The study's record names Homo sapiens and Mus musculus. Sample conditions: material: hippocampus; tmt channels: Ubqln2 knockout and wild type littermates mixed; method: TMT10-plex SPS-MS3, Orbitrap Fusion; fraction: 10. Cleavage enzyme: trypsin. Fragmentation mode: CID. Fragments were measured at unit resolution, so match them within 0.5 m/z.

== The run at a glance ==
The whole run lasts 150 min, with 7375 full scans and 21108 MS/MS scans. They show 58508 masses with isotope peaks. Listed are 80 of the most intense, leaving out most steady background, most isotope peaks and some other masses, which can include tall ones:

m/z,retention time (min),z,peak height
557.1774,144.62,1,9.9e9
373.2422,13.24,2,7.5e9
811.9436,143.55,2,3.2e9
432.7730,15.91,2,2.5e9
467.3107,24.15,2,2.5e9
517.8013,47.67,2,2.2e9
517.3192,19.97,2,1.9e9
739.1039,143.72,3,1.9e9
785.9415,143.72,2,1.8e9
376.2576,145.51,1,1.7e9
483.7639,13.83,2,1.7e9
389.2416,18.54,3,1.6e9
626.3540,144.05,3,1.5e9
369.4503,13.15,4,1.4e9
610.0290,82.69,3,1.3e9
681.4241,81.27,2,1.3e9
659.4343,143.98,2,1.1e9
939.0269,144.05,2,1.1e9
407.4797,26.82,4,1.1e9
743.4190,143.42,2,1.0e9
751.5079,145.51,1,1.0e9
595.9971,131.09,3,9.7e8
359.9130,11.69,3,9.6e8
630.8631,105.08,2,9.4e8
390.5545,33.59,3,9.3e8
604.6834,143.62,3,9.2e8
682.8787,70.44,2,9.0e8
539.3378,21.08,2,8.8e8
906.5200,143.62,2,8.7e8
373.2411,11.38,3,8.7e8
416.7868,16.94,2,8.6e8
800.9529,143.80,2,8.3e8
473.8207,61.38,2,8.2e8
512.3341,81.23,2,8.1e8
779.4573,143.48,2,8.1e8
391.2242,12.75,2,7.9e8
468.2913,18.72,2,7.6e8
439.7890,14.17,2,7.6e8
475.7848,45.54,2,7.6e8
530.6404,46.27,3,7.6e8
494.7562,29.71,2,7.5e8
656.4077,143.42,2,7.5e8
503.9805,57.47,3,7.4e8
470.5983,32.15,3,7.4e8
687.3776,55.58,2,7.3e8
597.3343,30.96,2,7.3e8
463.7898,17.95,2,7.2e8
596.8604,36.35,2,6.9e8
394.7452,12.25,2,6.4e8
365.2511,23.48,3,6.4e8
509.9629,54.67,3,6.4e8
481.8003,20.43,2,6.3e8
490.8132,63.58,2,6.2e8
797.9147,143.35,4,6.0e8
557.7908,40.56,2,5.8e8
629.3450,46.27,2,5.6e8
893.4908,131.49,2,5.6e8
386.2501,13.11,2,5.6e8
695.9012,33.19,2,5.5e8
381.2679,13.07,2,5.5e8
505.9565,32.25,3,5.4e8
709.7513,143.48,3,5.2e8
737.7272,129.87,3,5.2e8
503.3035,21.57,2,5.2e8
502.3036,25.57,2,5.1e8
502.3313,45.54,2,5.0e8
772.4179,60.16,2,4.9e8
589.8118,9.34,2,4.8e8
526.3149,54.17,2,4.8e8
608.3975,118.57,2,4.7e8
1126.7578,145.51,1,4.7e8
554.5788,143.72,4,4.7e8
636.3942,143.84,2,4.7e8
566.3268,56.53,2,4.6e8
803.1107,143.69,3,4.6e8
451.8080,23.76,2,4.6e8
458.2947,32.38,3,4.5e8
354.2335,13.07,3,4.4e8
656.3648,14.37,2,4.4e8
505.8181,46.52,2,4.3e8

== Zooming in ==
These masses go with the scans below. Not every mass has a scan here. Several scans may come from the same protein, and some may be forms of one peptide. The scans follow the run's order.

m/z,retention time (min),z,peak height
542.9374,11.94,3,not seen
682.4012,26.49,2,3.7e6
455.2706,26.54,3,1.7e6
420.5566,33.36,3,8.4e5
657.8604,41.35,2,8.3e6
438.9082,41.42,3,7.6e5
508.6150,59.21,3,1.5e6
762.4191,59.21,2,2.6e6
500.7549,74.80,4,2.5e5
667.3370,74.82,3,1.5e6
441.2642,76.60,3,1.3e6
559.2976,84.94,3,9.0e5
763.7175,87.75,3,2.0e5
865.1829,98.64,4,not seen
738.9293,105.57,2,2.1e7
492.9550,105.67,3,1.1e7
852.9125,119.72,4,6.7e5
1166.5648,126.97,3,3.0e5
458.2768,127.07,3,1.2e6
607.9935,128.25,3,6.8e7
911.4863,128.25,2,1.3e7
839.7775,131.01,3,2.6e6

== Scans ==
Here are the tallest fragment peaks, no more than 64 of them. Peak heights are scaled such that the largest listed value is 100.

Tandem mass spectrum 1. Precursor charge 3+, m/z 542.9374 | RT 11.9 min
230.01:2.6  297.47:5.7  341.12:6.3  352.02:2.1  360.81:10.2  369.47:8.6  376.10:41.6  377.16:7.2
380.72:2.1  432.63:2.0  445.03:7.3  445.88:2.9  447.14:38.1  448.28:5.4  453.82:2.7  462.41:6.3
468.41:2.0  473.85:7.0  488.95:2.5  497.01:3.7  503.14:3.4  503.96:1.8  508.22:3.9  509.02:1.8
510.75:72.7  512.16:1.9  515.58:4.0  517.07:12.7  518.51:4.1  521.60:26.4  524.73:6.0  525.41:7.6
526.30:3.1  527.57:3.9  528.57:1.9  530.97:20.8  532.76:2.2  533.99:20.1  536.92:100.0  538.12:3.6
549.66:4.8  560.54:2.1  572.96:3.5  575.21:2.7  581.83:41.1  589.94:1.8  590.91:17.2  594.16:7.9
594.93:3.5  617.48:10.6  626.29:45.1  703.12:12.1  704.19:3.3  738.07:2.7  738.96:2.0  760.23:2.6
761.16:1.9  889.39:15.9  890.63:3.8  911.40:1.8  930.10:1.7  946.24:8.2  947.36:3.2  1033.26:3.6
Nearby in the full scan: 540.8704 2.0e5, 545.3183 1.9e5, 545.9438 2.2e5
Match: [TMT6plex]-NC[Carbamidomethyl]AQGEGSM[Oxidation]AK[TMT6plex] (almost certain, 99%)
Source protein: (E3-independent) E2 ubiquitin-conjugating enzyme UBE2O (Ube2o, Q6ZPJ3)
Annotated peaks: [(536.92, "precursor-H2O+++"), (626.29, "b10++"), (376.10, "y1"), (581.83, "b9-H2O++"), (447.14, "y2"), (590.91, "b9++"), (889.39, "b6"), (517.07, "b8++"), (703.12, "b4"), (360.81, "y5-H2O++"), (369.47, "y5++"), (946.24, "b7"), (594.16, "y3"), (445.03, "b6++"), (377.16, "y1 13C"), (341.12, "y4++"), (448.28, "y2 13C"), (1033.26, "b8"), (704.19, "b4 13C"), (947.36, "b7 13C"), (575.21, "b3"), (760.23, "b5"), (380.72, "b5++")]

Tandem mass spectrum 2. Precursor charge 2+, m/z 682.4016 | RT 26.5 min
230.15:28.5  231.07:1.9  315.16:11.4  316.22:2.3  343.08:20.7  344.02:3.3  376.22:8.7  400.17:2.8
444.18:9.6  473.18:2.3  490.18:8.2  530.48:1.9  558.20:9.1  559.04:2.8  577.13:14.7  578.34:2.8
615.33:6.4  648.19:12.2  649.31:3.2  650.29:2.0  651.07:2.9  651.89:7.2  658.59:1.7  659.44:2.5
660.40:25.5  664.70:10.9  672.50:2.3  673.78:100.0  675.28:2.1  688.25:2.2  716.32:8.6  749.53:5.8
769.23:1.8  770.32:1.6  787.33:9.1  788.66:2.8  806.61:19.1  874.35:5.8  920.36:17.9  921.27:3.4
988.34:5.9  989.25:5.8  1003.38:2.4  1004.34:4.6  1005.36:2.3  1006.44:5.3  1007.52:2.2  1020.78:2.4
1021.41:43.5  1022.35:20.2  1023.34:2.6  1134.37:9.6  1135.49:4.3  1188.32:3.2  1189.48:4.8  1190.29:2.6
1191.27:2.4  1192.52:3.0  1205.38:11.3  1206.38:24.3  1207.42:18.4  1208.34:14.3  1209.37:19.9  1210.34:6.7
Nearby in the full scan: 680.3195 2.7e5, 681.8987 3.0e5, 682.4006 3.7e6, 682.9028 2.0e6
Match: [TMT6plex]-ITNGTASNK[TMT6plex] (almost certain, 99%)
Source protein: BTB/POZ domain-containing protein 8 (Btbd8, D3YUB6)
Annotated peaks: [(1021.41, "y8"), (343.08, "b1"), (1022.35, "y8 13C"), (920.36, "y7"), (577.13, "y3"), (648.19, "y4"), (315.16, "a1"), (444.18, "b2"), (787.33, "b6"), (558.20, "b3"), (376.22, "y1"), (716.32, "b5"), (490.18, "y2"), (615.33, "b4"), (988.34, "b8"), (874.35, "b7"), (1004.34, "y8-NH3"), (921.27, "y7 13C"), (649.31, "y4 13C"), (559.04, "b3 13C"), (1003.38, "y8-H2O"), (1005.36, "y8-NH3 13C"), (473.18, "y2-NH3"), (688.25, "a5"), (769.23, "b6-H2O")]

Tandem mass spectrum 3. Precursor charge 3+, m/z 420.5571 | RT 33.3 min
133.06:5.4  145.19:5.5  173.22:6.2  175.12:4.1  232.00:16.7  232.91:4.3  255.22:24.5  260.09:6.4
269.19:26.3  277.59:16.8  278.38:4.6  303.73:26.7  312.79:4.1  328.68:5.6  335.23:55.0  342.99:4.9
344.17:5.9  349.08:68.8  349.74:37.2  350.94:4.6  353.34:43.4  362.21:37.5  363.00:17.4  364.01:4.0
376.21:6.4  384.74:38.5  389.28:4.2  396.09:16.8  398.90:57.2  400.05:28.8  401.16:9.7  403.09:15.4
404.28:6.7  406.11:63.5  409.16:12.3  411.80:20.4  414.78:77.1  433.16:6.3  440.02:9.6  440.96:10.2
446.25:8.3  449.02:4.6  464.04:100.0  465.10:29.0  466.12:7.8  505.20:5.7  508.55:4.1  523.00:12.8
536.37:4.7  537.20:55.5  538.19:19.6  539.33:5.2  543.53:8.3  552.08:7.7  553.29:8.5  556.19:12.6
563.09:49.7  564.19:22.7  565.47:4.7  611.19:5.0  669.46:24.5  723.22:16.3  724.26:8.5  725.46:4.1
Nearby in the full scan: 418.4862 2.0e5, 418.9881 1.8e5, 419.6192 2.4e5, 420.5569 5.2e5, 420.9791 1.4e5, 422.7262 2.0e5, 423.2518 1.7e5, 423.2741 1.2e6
Match: [TMT6plex]-LGHC[Carbamidomethyl]VTMGR (almost certain, 99%)
Source protein: Cytosolic acyl coenzyme A thioester hydrolase (Acot7, Q91V12)
Annotated peaks: [(464.04, "y4"), (414.78, "precursor-H2O+++"), (349.08, "b4++"), (398.90, "b5++"), (537.20, "b3"), (563.09, "y5"), (362.21, "y6++"), (465.10, "y4 13C"), (269.19, "b3++"), (564.19, "y5 13C"), (538.19, "b3 13C"), (363.00, "y3"), (232.00, "y2"), (723.22, "y6"), (724.26, "y6 13C"), (449.02, "b6++"), (364.01, "y3 13C")]

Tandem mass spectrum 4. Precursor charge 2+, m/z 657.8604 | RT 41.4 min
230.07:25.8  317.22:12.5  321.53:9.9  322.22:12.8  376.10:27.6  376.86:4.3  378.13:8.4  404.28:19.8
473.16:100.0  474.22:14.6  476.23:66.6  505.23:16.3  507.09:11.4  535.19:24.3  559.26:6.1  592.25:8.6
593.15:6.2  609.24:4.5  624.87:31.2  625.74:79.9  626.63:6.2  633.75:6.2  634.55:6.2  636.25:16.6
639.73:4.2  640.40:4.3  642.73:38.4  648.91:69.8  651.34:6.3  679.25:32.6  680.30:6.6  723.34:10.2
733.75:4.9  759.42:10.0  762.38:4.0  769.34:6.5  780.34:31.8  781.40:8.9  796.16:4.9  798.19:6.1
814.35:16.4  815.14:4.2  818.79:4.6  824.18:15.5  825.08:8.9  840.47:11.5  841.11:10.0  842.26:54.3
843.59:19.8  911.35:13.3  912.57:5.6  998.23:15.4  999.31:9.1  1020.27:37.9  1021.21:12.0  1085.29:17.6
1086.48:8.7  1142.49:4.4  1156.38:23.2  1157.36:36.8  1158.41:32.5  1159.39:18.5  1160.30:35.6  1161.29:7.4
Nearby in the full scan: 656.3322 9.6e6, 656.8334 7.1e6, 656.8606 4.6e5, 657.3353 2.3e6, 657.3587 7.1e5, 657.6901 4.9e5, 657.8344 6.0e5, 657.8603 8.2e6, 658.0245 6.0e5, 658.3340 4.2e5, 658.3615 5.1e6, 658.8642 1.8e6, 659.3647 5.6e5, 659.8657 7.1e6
Match: [TMT6plex]-SSMGSYPK[TMT6plex] (almost certain, 99%)
Source protein: Transcription factor A, mitochondrial (Tfam, P40630)
Annotated peaks: [(473.16, "y2"), (648.91, "precursor-H2O++"), (842.26, "b6"), (679.25, "b5"), (780.34, "y5"), (376.10, "a2 or y1"), (535.19, "b3"), (636.25, "y3"), (824.18, "b6-H2O"), (474.22, "y2 13C"), (911.35, "y6"), (317.22, "b1"), (507.09, "a3"), (723.34, "y4"), (781.40, "y5 13C"), (825.08, "b6-H2O 13C"), (592.25, "b4"), (680.30, "b5 13C"), (762.38, "y5-H2O")]

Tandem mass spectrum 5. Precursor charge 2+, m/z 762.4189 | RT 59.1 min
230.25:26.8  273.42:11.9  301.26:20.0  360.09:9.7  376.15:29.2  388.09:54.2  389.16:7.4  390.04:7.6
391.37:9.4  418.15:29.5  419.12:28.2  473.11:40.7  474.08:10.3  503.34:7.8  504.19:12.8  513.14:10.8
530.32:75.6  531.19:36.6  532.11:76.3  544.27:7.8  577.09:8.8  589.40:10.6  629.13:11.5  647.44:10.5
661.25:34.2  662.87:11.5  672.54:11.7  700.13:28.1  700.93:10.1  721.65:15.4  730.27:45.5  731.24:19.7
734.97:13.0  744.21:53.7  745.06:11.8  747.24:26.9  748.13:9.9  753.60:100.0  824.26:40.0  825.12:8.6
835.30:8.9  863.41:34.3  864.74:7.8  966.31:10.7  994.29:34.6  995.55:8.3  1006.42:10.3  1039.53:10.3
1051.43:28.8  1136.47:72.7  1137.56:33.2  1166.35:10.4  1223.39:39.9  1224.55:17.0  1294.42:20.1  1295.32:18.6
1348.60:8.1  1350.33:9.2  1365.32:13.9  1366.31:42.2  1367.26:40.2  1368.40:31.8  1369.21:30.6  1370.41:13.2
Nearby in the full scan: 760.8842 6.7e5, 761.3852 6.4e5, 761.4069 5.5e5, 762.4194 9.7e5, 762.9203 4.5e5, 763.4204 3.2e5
Match: [TMT6plex]-ASPSQYMGPK[TMT6plex] (almost certain, 99%)
Source protein: N-acyl-phosphatidylethanolamine-hydrolyzing phospholipase D (Napepld, Q8BH82)
Annotated peaks: [(753.60, "precursor-H2O++"), (530.32, "y3"), (1136.47, "y8"), (388.09, "b2"), (473.11, "y2"), (824.26, "y5"), (1223.39, "y9"), (994.29, "b7"), (863.41, "b6"), (661.25, "y4"), (1137.56, "y8 13C"), (376.15, "y1"), (1051.43, "b8"), (700.13, "b5"), (301.26, "b1"), (1224.55, "y9 13C"), (513.14, "y3-NH3"), (966.31, "a7"), (474.08, "y2 13C"), (1039.53, "y7"), (700.93, "b5 13C"), (360.09, "a2"), (835.30, "a6"), (825.12, "y5 13C"), (544.27, "a4"), (389.16, "b2 13C")]

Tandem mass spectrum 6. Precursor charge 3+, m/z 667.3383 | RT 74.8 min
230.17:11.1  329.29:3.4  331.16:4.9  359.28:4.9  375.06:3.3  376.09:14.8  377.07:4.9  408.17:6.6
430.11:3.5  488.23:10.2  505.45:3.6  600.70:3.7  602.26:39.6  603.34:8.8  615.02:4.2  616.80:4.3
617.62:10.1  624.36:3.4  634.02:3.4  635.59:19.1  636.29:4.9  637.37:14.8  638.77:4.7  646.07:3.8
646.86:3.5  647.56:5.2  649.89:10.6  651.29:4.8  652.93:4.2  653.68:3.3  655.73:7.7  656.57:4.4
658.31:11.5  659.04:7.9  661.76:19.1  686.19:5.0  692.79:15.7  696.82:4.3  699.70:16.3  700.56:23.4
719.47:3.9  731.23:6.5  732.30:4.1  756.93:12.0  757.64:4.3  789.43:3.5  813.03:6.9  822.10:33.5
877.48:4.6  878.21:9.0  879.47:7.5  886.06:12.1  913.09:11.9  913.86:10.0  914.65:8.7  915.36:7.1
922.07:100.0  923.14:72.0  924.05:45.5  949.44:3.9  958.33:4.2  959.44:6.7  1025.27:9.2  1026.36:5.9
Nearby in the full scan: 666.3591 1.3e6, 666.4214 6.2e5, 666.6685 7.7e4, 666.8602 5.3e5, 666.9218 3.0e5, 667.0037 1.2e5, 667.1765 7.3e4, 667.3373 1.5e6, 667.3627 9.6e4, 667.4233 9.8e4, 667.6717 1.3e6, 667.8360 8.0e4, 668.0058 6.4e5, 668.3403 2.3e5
Match: [TMT6plex]-EEENFFC[Carbamidomethyl]GRPEK[TMT6plex] (almost certain, 99%)
Source protein: Protein dispatched homolog 2 (Disp2, Q8CIP5)
Annotated peaks: [(602.26, "y3"), (635.59, "y8++"), (699.70, "b9++"), (692.79, "y9++"), (376.09, "y1"), (756.93, "y10++"), (1025.27, "b6"), (878.21, "b5"), (603.34, "y3 13C"), (731.23, "b4"), (1026.36, "b6 13C"), (377.07, "y1 13C"), (331.16, "a1")]

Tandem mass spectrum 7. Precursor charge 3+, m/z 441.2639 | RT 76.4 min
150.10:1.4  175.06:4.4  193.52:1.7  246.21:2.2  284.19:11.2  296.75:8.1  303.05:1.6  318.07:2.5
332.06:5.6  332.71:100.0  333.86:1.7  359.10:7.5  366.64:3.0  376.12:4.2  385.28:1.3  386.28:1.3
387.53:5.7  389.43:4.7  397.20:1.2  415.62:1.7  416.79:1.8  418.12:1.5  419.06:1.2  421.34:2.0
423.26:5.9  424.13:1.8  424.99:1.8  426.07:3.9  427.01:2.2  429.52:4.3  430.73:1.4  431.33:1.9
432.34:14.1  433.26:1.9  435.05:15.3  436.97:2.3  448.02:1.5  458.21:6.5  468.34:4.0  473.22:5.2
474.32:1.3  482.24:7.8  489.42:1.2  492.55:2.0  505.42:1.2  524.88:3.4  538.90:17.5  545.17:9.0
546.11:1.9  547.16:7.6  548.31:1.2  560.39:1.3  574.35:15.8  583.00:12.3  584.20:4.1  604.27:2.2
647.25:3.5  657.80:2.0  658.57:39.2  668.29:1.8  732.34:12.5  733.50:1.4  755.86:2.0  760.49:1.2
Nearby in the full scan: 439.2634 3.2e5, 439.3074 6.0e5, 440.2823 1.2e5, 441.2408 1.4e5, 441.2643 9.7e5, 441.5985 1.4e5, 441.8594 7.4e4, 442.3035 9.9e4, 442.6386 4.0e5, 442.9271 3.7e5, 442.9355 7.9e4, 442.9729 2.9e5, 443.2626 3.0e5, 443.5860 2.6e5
Match: [TMT6plex]-RYDLSVLAR (almost certain, 99%)
Source protein: Cation-independent mannose-6-phosphate receptor (Igf2r, Q07113)
Annotated peaks: [(332.71, "b3++"), (658.57, "y6"), (538.90, "b7++"), (574.35, "b8++"), (545.17, "y5"), (482.24, "b6++"), (359.10, "y3"), (458.21, "y4"), (389.43, "b4++"), (175.06, "y1"), (647.25, "b3-NH3"), (246.21, "y2"), (546.11, "y5 13C")]

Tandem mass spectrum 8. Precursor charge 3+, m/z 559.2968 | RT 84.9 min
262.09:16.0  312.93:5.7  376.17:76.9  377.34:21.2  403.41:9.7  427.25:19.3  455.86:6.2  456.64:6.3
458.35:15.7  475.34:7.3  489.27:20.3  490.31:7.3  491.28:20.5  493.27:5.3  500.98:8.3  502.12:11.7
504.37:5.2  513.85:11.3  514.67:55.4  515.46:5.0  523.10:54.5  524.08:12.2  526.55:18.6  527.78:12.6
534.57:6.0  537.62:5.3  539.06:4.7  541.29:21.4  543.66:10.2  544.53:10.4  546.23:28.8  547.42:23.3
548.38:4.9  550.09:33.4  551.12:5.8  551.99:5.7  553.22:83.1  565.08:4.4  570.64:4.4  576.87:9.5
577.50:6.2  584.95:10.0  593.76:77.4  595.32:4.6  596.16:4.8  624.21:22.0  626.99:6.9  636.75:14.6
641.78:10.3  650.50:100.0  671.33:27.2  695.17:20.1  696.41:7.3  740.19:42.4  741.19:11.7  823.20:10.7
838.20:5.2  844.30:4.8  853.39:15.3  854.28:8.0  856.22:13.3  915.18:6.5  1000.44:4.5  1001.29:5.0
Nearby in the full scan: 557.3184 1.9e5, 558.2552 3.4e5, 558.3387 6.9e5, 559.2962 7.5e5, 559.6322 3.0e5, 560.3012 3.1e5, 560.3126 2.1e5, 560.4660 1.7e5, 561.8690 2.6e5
Match: [TMT6plex]-EFSFIQATPHNR (highly likely, 95%)
Source protein: Centriolar satellite-associated tubulin polyglutamylase complex regulator 1 (Cstpp1, Q8BHR8)
Annotated peaks: [(553.22, "precursor-H2O+++"), (523.10, "y4"), (740.19, "b4"), (624.21, "y5"), (491.28, "b6++"), (695.17, "y6"), (526.55, "b7++"), (262.09, "y4++"), (853.39, "b5"), (524.08, "y4 13C"), (741.19, "b4 13C"), (823.20, "y7"), (854.28, "b5 13C")]

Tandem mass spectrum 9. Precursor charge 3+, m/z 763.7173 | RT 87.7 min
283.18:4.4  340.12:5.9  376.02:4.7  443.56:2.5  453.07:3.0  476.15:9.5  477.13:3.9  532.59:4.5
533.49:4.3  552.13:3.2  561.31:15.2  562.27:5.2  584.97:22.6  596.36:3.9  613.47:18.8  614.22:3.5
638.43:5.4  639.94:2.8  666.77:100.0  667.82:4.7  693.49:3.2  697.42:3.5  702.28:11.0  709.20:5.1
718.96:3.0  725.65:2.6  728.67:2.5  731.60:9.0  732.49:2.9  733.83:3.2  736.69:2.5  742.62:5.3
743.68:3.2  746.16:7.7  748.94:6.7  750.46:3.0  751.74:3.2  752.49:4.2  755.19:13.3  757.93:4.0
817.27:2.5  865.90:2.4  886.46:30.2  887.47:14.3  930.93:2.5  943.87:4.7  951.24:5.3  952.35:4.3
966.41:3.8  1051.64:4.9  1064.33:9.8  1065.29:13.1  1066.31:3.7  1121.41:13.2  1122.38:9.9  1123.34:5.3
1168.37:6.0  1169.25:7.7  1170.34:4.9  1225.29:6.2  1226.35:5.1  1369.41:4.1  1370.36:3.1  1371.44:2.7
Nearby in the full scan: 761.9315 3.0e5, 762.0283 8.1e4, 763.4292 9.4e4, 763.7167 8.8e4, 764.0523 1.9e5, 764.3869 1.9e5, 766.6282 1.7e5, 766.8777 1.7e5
Match: [TMT6plex]-TTC[Carbamidomethyl]SSGGALGPGQPSEGLLDR (highly likely, 90%)
Source protein: CKLF-like MARVEL transmembrane domain-containing protein 7 (Cmtm7, Q9ESD6)
Annotated peaks: [(886.46, "y8"), (584.97, "y11++"), (613.47, "y12++"), (561.31, "b10++"), (1121.41, "b10"), (702.28, "y6 or b13++"), (1122.38, "b10 13C"), (1064.33, "b9"), (476.15, "b8++"), (1168.37, "y11"), (951.24, "b8"), (943.87, "b18++"), (733.83, "y15++")]

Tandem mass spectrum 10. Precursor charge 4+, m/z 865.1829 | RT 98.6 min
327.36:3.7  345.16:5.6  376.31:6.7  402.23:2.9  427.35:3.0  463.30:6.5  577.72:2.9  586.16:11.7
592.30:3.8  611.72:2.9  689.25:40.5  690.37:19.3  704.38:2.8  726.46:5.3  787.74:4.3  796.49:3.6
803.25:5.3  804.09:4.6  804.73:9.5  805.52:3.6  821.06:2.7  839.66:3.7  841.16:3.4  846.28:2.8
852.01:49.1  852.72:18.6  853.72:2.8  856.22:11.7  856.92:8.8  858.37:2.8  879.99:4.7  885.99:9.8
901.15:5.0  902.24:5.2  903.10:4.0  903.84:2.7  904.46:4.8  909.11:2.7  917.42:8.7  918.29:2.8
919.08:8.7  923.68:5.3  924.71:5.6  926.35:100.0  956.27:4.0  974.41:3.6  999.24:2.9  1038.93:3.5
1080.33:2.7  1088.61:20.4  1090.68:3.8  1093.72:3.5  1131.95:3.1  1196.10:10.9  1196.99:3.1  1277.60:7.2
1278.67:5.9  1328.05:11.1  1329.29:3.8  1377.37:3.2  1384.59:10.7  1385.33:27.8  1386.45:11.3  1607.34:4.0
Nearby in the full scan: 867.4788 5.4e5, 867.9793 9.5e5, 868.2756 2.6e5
Match: [TMT6plex]-QEVPMC[Carbamidomethyl]TDSESK[TMT6plex]PEVSQYTNPESK[TMT6plex] (almost certain, 99%)
Source protein: Constitutive coactivator of peroxisome proliferator-activated receptor gamma (Fam120b, Q6RI63)
Annotated peaks: [(926.35, "b12++"), (689.25, "y4"), (1385.33, "b20++"), (1088.61, "b15++"), (690.37, "y4 13C"), (586.16, "b3"), (1328.05, "b19++"), (1196.10, "b17++"), (804.73, "y12++"), (917.42, "b12-NH3++ or b12-H2O++"), (376.31, "y1"), (463.30, "y2"), (904.46, "y6"), (592.30, "y3"), (796.49, "b5-H2O"), (1038.93, "b14++"), (402.23, "y5++")]

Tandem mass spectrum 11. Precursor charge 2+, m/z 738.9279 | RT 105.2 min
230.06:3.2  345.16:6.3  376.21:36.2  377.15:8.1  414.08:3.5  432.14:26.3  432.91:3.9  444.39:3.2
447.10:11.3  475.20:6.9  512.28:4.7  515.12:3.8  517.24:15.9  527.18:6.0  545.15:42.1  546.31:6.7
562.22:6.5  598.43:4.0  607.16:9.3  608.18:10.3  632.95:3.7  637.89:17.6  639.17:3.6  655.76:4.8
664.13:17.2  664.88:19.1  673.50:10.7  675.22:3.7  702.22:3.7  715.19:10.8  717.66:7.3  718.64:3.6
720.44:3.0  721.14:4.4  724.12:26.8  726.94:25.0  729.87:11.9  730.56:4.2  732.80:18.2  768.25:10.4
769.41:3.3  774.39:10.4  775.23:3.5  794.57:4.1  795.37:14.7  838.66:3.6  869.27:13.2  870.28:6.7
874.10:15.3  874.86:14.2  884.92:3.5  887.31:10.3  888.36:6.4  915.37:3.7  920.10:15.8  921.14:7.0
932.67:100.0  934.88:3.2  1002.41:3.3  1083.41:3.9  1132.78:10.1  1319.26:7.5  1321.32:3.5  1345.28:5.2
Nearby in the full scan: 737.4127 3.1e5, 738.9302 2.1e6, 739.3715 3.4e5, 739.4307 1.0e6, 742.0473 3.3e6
Match: [TMT6plex]-DSIPC[Carbamidomethyl]LSVK[TMT6plex] (almost certain, 99%)
Source protein: Syntaxin-binding protein 5-like (Stxbp5l, Q5DQR4)
Annotated peaks: [(932.67, "y6"), (545.15, "b3"), (376.21, "y1"), (432.14, "b2"), (517.24, "a3"), (729.87, "precursor-H2O++"), (774.39, "a5"), (1132.78, "y8"), (377.15, "y1 13C"), (475.20, "y2"), (546.31, "b3 13C"), (562.22, "y3"), (345.16, "b1"), (527.18, "b3-H2O"), (1083.41, "b8-H2O"), (414.08, "b2-H2O"), (1002.41, "b7")]

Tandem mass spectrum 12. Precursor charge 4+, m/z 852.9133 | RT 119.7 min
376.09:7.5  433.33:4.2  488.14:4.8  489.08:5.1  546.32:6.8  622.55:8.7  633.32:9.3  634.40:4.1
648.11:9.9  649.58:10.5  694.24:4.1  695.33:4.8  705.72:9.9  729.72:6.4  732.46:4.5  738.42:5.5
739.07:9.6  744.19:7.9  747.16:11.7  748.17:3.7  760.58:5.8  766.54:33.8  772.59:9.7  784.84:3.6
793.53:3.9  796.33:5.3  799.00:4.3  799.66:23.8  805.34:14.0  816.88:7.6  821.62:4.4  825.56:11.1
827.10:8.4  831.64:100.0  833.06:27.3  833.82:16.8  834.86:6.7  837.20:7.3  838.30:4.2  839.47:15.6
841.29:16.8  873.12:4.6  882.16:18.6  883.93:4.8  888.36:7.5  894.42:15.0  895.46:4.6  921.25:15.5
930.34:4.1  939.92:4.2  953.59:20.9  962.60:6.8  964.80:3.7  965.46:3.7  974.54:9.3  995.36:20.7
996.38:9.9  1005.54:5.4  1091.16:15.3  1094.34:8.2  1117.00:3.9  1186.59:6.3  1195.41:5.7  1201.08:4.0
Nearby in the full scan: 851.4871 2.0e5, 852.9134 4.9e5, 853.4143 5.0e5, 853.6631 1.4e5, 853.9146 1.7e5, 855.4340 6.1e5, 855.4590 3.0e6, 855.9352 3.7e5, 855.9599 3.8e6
Match: [TMT6plex]-EEGEK[TMT6plex]PDFC[Carbamidomethyl]N[Deamidated]GHSPAVTVTFVC[Carbamidomethyl]PSER (about even, 40%)
Source protein: Cation-independent mannose-6-phosphate receptor (Igf2r, Q07113), if the peptide is right
Annotated peaks: [(766.54, "y14-H2O++ or b17-H2O+++"), (995.36, "y8"), (894.42, "y7"), (805.34, "b18+++"), (747.16, "y6"), (649.58, "b13+++"), (705.72, "b15+++"), (996.38, "y8 13C"), (648.11, "y5"), (772.59, "b17+++"), (622.55, "b7++"), (1094.34, "y9"), (1195.41, "y10"), (895.46, "y7 13C"), (748.17, "y6 13C")]

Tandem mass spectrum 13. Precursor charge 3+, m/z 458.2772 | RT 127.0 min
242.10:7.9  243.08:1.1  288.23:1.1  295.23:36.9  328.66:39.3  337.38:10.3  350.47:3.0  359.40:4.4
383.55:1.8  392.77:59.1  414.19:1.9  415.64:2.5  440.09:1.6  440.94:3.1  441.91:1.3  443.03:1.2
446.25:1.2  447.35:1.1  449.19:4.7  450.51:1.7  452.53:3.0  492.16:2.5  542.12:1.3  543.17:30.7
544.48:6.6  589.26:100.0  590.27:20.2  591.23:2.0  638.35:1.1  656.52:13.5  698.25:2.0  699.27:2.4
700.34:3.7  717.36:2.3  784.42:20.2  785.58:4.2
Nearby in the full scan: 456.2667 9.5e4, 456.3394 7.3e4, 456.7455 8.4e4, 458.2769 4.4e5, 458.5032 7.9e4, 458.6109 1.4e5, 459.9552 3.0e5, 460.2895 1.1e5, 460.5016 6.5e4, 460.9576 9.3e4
Match: [TMT6plex]-ALEIQPGFIR (almost certain, 99%)
Source protein: PEX5-related protein (Pex5l, Q8C437)
Annotated peaks: [(589.26, "y5"), (392.77, "b5++"), (328.66, "b4++"), (295.23, "y5++"), (543.17, "b3 or b8++"), (590.27, "y5 13C"), (784.42, "b5"), (656.52, "b4"), (359.40, "y6++"), (785.58, "b5 13C"), (700.34, "y6-NH3"), (415.64, "y7++"), (492.16, "y4"), (717.36, "y6")]

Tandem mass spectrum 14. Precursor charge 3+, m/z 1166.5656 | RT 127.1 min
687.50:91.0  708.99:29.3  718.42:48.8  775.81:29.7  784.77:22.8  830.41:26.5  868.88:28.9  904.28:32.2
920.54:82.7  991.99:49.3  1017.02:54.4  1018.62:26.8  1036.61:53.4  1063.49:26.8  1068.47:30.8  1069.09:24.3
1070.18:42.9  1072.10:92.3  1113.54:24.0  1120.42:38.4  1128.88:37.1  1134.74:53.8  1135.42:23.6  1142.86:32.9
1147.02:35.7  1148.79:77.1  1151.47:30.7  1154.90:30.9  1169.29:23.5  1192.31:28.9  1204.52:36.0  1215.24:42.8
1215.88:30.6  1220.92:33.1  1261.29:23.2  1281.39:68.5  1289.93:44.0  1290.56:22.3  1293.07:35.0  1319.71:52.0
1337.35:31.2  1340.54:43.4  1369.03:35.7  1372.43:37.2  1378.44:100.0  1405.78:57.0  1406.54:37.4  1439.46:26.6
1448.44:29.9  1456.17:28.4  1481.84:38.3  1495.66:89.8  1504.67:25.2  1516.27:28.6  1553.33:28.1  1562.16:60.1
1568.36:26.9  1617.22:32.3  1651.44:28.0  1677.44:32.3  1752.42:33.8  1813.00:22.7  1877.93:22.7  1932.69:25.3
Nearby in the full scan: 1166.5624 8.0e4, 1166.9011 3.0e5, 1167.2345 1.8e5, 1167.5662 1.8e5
Match: [TMT6plex]-LQDTPGNLTADC[Carbamidomethyl]TEGQTEGSC[Carbamidomethyl]LTTDLNK[TMT6plex] (highly likely, 90%)
Source protein: Islet cell autoantigen 1-like protein (Ica1l, Q3TY65)
Annotated peaks: [(1072.10, "y17++"), (687.50, "b4"), (1495.66, "b26-H2O++"), (920.54, "y6"), (1562.16, "b27++"), (991.99, "y16++"), (718.42, "y4"), (1289.93, "b22++"), (1340.54, "b23++"), (1068.47, "b8"), (1215.88, "y20++"), (1448.44, "b25++"), (1063.49, "y17-NH3++ or y17-H2O++"), (1439.46, "b25-H2O++"), (1504.67, "b26++"), (784.77, "y12++ or b5")]

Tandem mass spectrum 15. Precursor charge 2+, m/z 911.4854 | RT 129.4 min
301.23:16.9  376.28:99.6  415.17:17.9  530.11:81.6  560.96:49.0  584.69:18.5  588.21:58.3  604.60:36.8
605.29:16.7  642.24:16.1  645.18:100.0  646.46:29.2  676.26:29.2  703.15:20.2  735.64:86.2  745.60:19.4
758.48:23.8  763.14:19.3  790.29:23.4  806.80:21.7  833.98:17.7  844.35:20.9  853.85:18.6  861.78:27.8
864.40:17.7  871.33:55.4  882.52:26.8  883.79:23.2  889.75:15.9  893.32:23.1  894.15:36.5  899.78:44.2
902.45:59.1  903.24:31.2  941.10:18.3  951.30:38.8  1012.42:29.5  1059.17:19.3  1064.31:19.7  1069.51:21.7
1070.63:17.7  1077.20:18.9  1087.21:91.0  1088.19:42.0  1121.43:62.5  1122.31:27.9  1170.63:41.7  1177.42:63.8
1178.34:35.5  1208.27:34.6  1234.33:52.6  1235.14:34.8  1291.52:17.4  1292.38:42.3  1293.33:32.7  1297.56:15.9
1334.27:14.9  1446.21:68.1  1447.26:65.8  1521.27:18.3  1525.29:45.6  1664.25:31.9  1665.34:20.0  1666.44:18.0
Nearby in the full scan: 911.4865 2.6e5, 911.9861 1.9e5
Match: [TMT6plex]-ANDDLLSEFPDK[TMT6plex] (almost certain, 99%)
Source protein: Disks large homolog 4 (Dlg4, Q62108)
Annotated peaks: [(645.18, "b4"), (376.28, "y1"), (1087.21, "b8"), (530.11, "b3"), (1177.42, "y8"), (902.45, "precursor-H2O++"), (588.21, "y3"), (871.33, "b6"), (1234.33, "b9"), (1292.38, "y9"), (1088.19, "b8 13C"), (951.30, "y6"), (1178.34, "y8 13C"), (1235.14, "b9 13C"), (1293.33, "y9 13C"), (1069.51, "b8-H2O"), (1064.31, "y7"), (415.17, "b2"), (864.40, "y5"), (1070.63, "b8-H2O 13C"), (301.23, "b1")]

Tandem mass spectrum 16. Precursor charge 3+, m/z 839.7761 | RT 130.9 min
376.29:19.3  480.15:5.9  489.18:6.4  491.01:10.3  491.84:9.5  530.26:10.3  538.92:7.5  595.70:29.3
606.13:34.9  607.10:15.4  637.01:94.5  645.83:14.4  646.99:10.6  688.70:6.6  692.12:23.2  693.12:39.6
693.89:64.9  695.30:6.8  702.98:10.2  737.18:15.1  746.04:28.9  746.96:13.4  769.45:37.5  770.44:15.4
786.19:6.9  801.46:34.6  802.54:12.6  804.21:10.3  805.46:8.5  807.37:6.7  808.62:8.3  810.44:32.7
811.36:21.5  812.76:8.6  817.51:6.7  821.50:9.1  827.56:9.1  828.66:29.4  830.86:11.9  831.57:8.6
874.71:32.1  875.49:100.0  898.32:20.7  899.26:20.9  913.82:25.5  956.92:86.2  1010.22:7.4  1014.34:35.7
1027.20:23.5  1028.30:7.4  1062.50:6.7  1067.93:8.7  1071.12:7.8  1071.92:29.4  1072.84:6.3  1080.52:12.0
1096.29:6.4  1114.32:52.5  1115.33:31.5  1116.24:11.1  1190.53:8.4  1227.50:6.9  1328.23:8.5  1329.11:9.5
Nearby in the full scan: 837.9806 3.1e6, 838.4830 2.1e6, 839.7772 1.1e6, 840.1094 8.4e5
Match: [TMT6plex]-DHPIPSTVITISEEYDDK[TMT6plex] (almost certain, 99%)
Source protein: Sodium/calcium exchanger 1 (Slc8a1, P70414)
Annotated peaks: [(956.92, "b15++"), (1114.32, "y7"), (769.45, "y4"), (1014.34, "b16++"), (606.13, "y3"), (801.46, "b13-H2O++"), (810.44, "b13++"), (874.71, "b14++"), (1115.33, "y7 13C"), (1071.92, "b17++"), (595.70, "b9++"), (746.04, "b12++"), (913.82, "y14++"), (1027.20, "y6"), (692.12, "b4"), (898.32, "y5"), (376.29, "y1"), (607.10, "y3 13C"), (770.44, "y4 13C"), (645.83, "b10++"), (491.01, "y2"), (821.50, "y12++"), (538.92, "b8++"), (1028.30, "y6 13C"), (1227.50, "y8"), (1062.50, "b17-H2O++"), (489.18, "b7++"), (1096.29, "y7-H2O")]

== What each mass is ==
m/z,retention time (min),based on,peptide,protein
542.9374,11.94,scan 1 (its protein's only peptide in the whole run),[TMT6plex]-NC[Carbamidomethyl]AQGEGSM[Oxidation]AK[TMT6plex],Ube2o (rests on one peptide)
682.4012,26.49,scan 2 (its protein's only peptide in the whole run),[TMT6plex]-ITNGTASNK[TMT6plex],Btbd8 (rests on one peptide)
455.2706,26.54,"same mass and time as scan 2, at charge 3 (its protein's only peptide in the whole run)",[TMT6plex]-ITNGTASNK[TMT6plex],Btbd8 (rests on one peptide)
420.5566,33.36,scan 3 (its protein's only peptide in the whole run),[TMT6plex]-LGHC[Carbamidomethyl]VTMGR,Acot7 (rests on one peptide)
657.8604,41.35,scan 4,[TMT6plex]-SSMGSYPK[TMT6plex],Tfam
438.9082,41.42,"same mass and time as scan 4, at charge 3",[TMT6plex]-SSMGSYPK[TMT6plex],Tfam
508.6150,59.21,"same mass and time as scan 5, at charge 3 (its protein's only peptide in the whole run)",[TMT6plex]-ASPSQYMGPK[TMT6plex],Napepld (rests on one peptide)
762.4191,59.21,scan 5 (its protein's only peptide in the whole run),[TMT6plex]-ASPSQYMGPK[TMT6plex],Napepld (rests on one peptide)
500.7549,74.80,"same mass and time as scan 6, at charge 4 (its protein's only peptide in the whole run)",[TMT6plex]-EEENFFC[Carbamidomethyl]GRPEK[TMT6plex],Disp2 (rests on one peptide)
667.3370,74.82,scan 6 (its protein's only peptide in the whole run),[TMT6plex]-EEENFFC[Carbamidomethyl]GRPEK[TMT6plex],Disp2 (rests on one peptide)
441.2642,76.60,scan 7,[TMT6plex]-RYDLSVLAR,Igf2r
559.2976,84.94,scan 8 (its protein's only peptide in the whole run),[TMT6plex]-EFSFIQATPHNR,Cstpp1 (rests on one peptide)
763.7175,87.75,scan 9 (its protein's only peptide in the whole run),[TMT6plex]-TTC[Carbamidomethyl]SSGGALGPGQPSEGLLDR,Cmtm7 (rests on one peptide)
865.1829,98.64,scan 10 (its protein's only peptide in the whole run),[TMT6plex]-QEVPMC[Carbamidomethyl]TDSESK[TMT6plex]PEVSQYTNPESK[TMT6plex],Fam120b (rests on one peptide)
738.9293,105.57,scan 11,[TMT6plex]-DSIPC[Carbamidomethyl]LSVK[TMT6plex],Stxbp5l
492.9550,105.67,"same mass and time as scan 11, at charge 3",[TMT6plex]-DSIPC[Carbamidomethyl]LSVK[TMT6plex],Stxbp5l
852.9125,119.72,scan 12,[TMT6plex]-EEGEK[TMT6plex]PDFC[Carbamidomethyl]N[Deamidated]GHSPAVTVTFVC[Carbamidomethyl]PSER (only a guess),"Igf2r, if the peptide is right"
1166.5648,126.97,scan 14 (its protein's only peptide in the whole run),[TMT6plex]-LQDTPGNLTADC[Carbamidomethyl]TEGQTEGSC[Carbamidomethyl]LTTDLNK[TMT6plex],Ica1l (rests on one peptide)
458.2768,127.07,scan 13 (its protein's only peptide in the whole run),[TMT6plex]-ALEIQPGFIR,Pex5l (rests on one peptide)
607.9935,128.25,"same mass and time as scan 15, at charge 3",[TMT6plex]-ANDDLLSEFPDK[TMT6plex],Dlg4
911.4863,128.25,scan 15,[TMT6plex]-ANDDLLSEFPDK[TMT6plex],Dlg4
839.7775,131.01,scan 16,[TMT6plex]-DHPIPSTVITISEEYDDK[TMT6plex],Slc8a1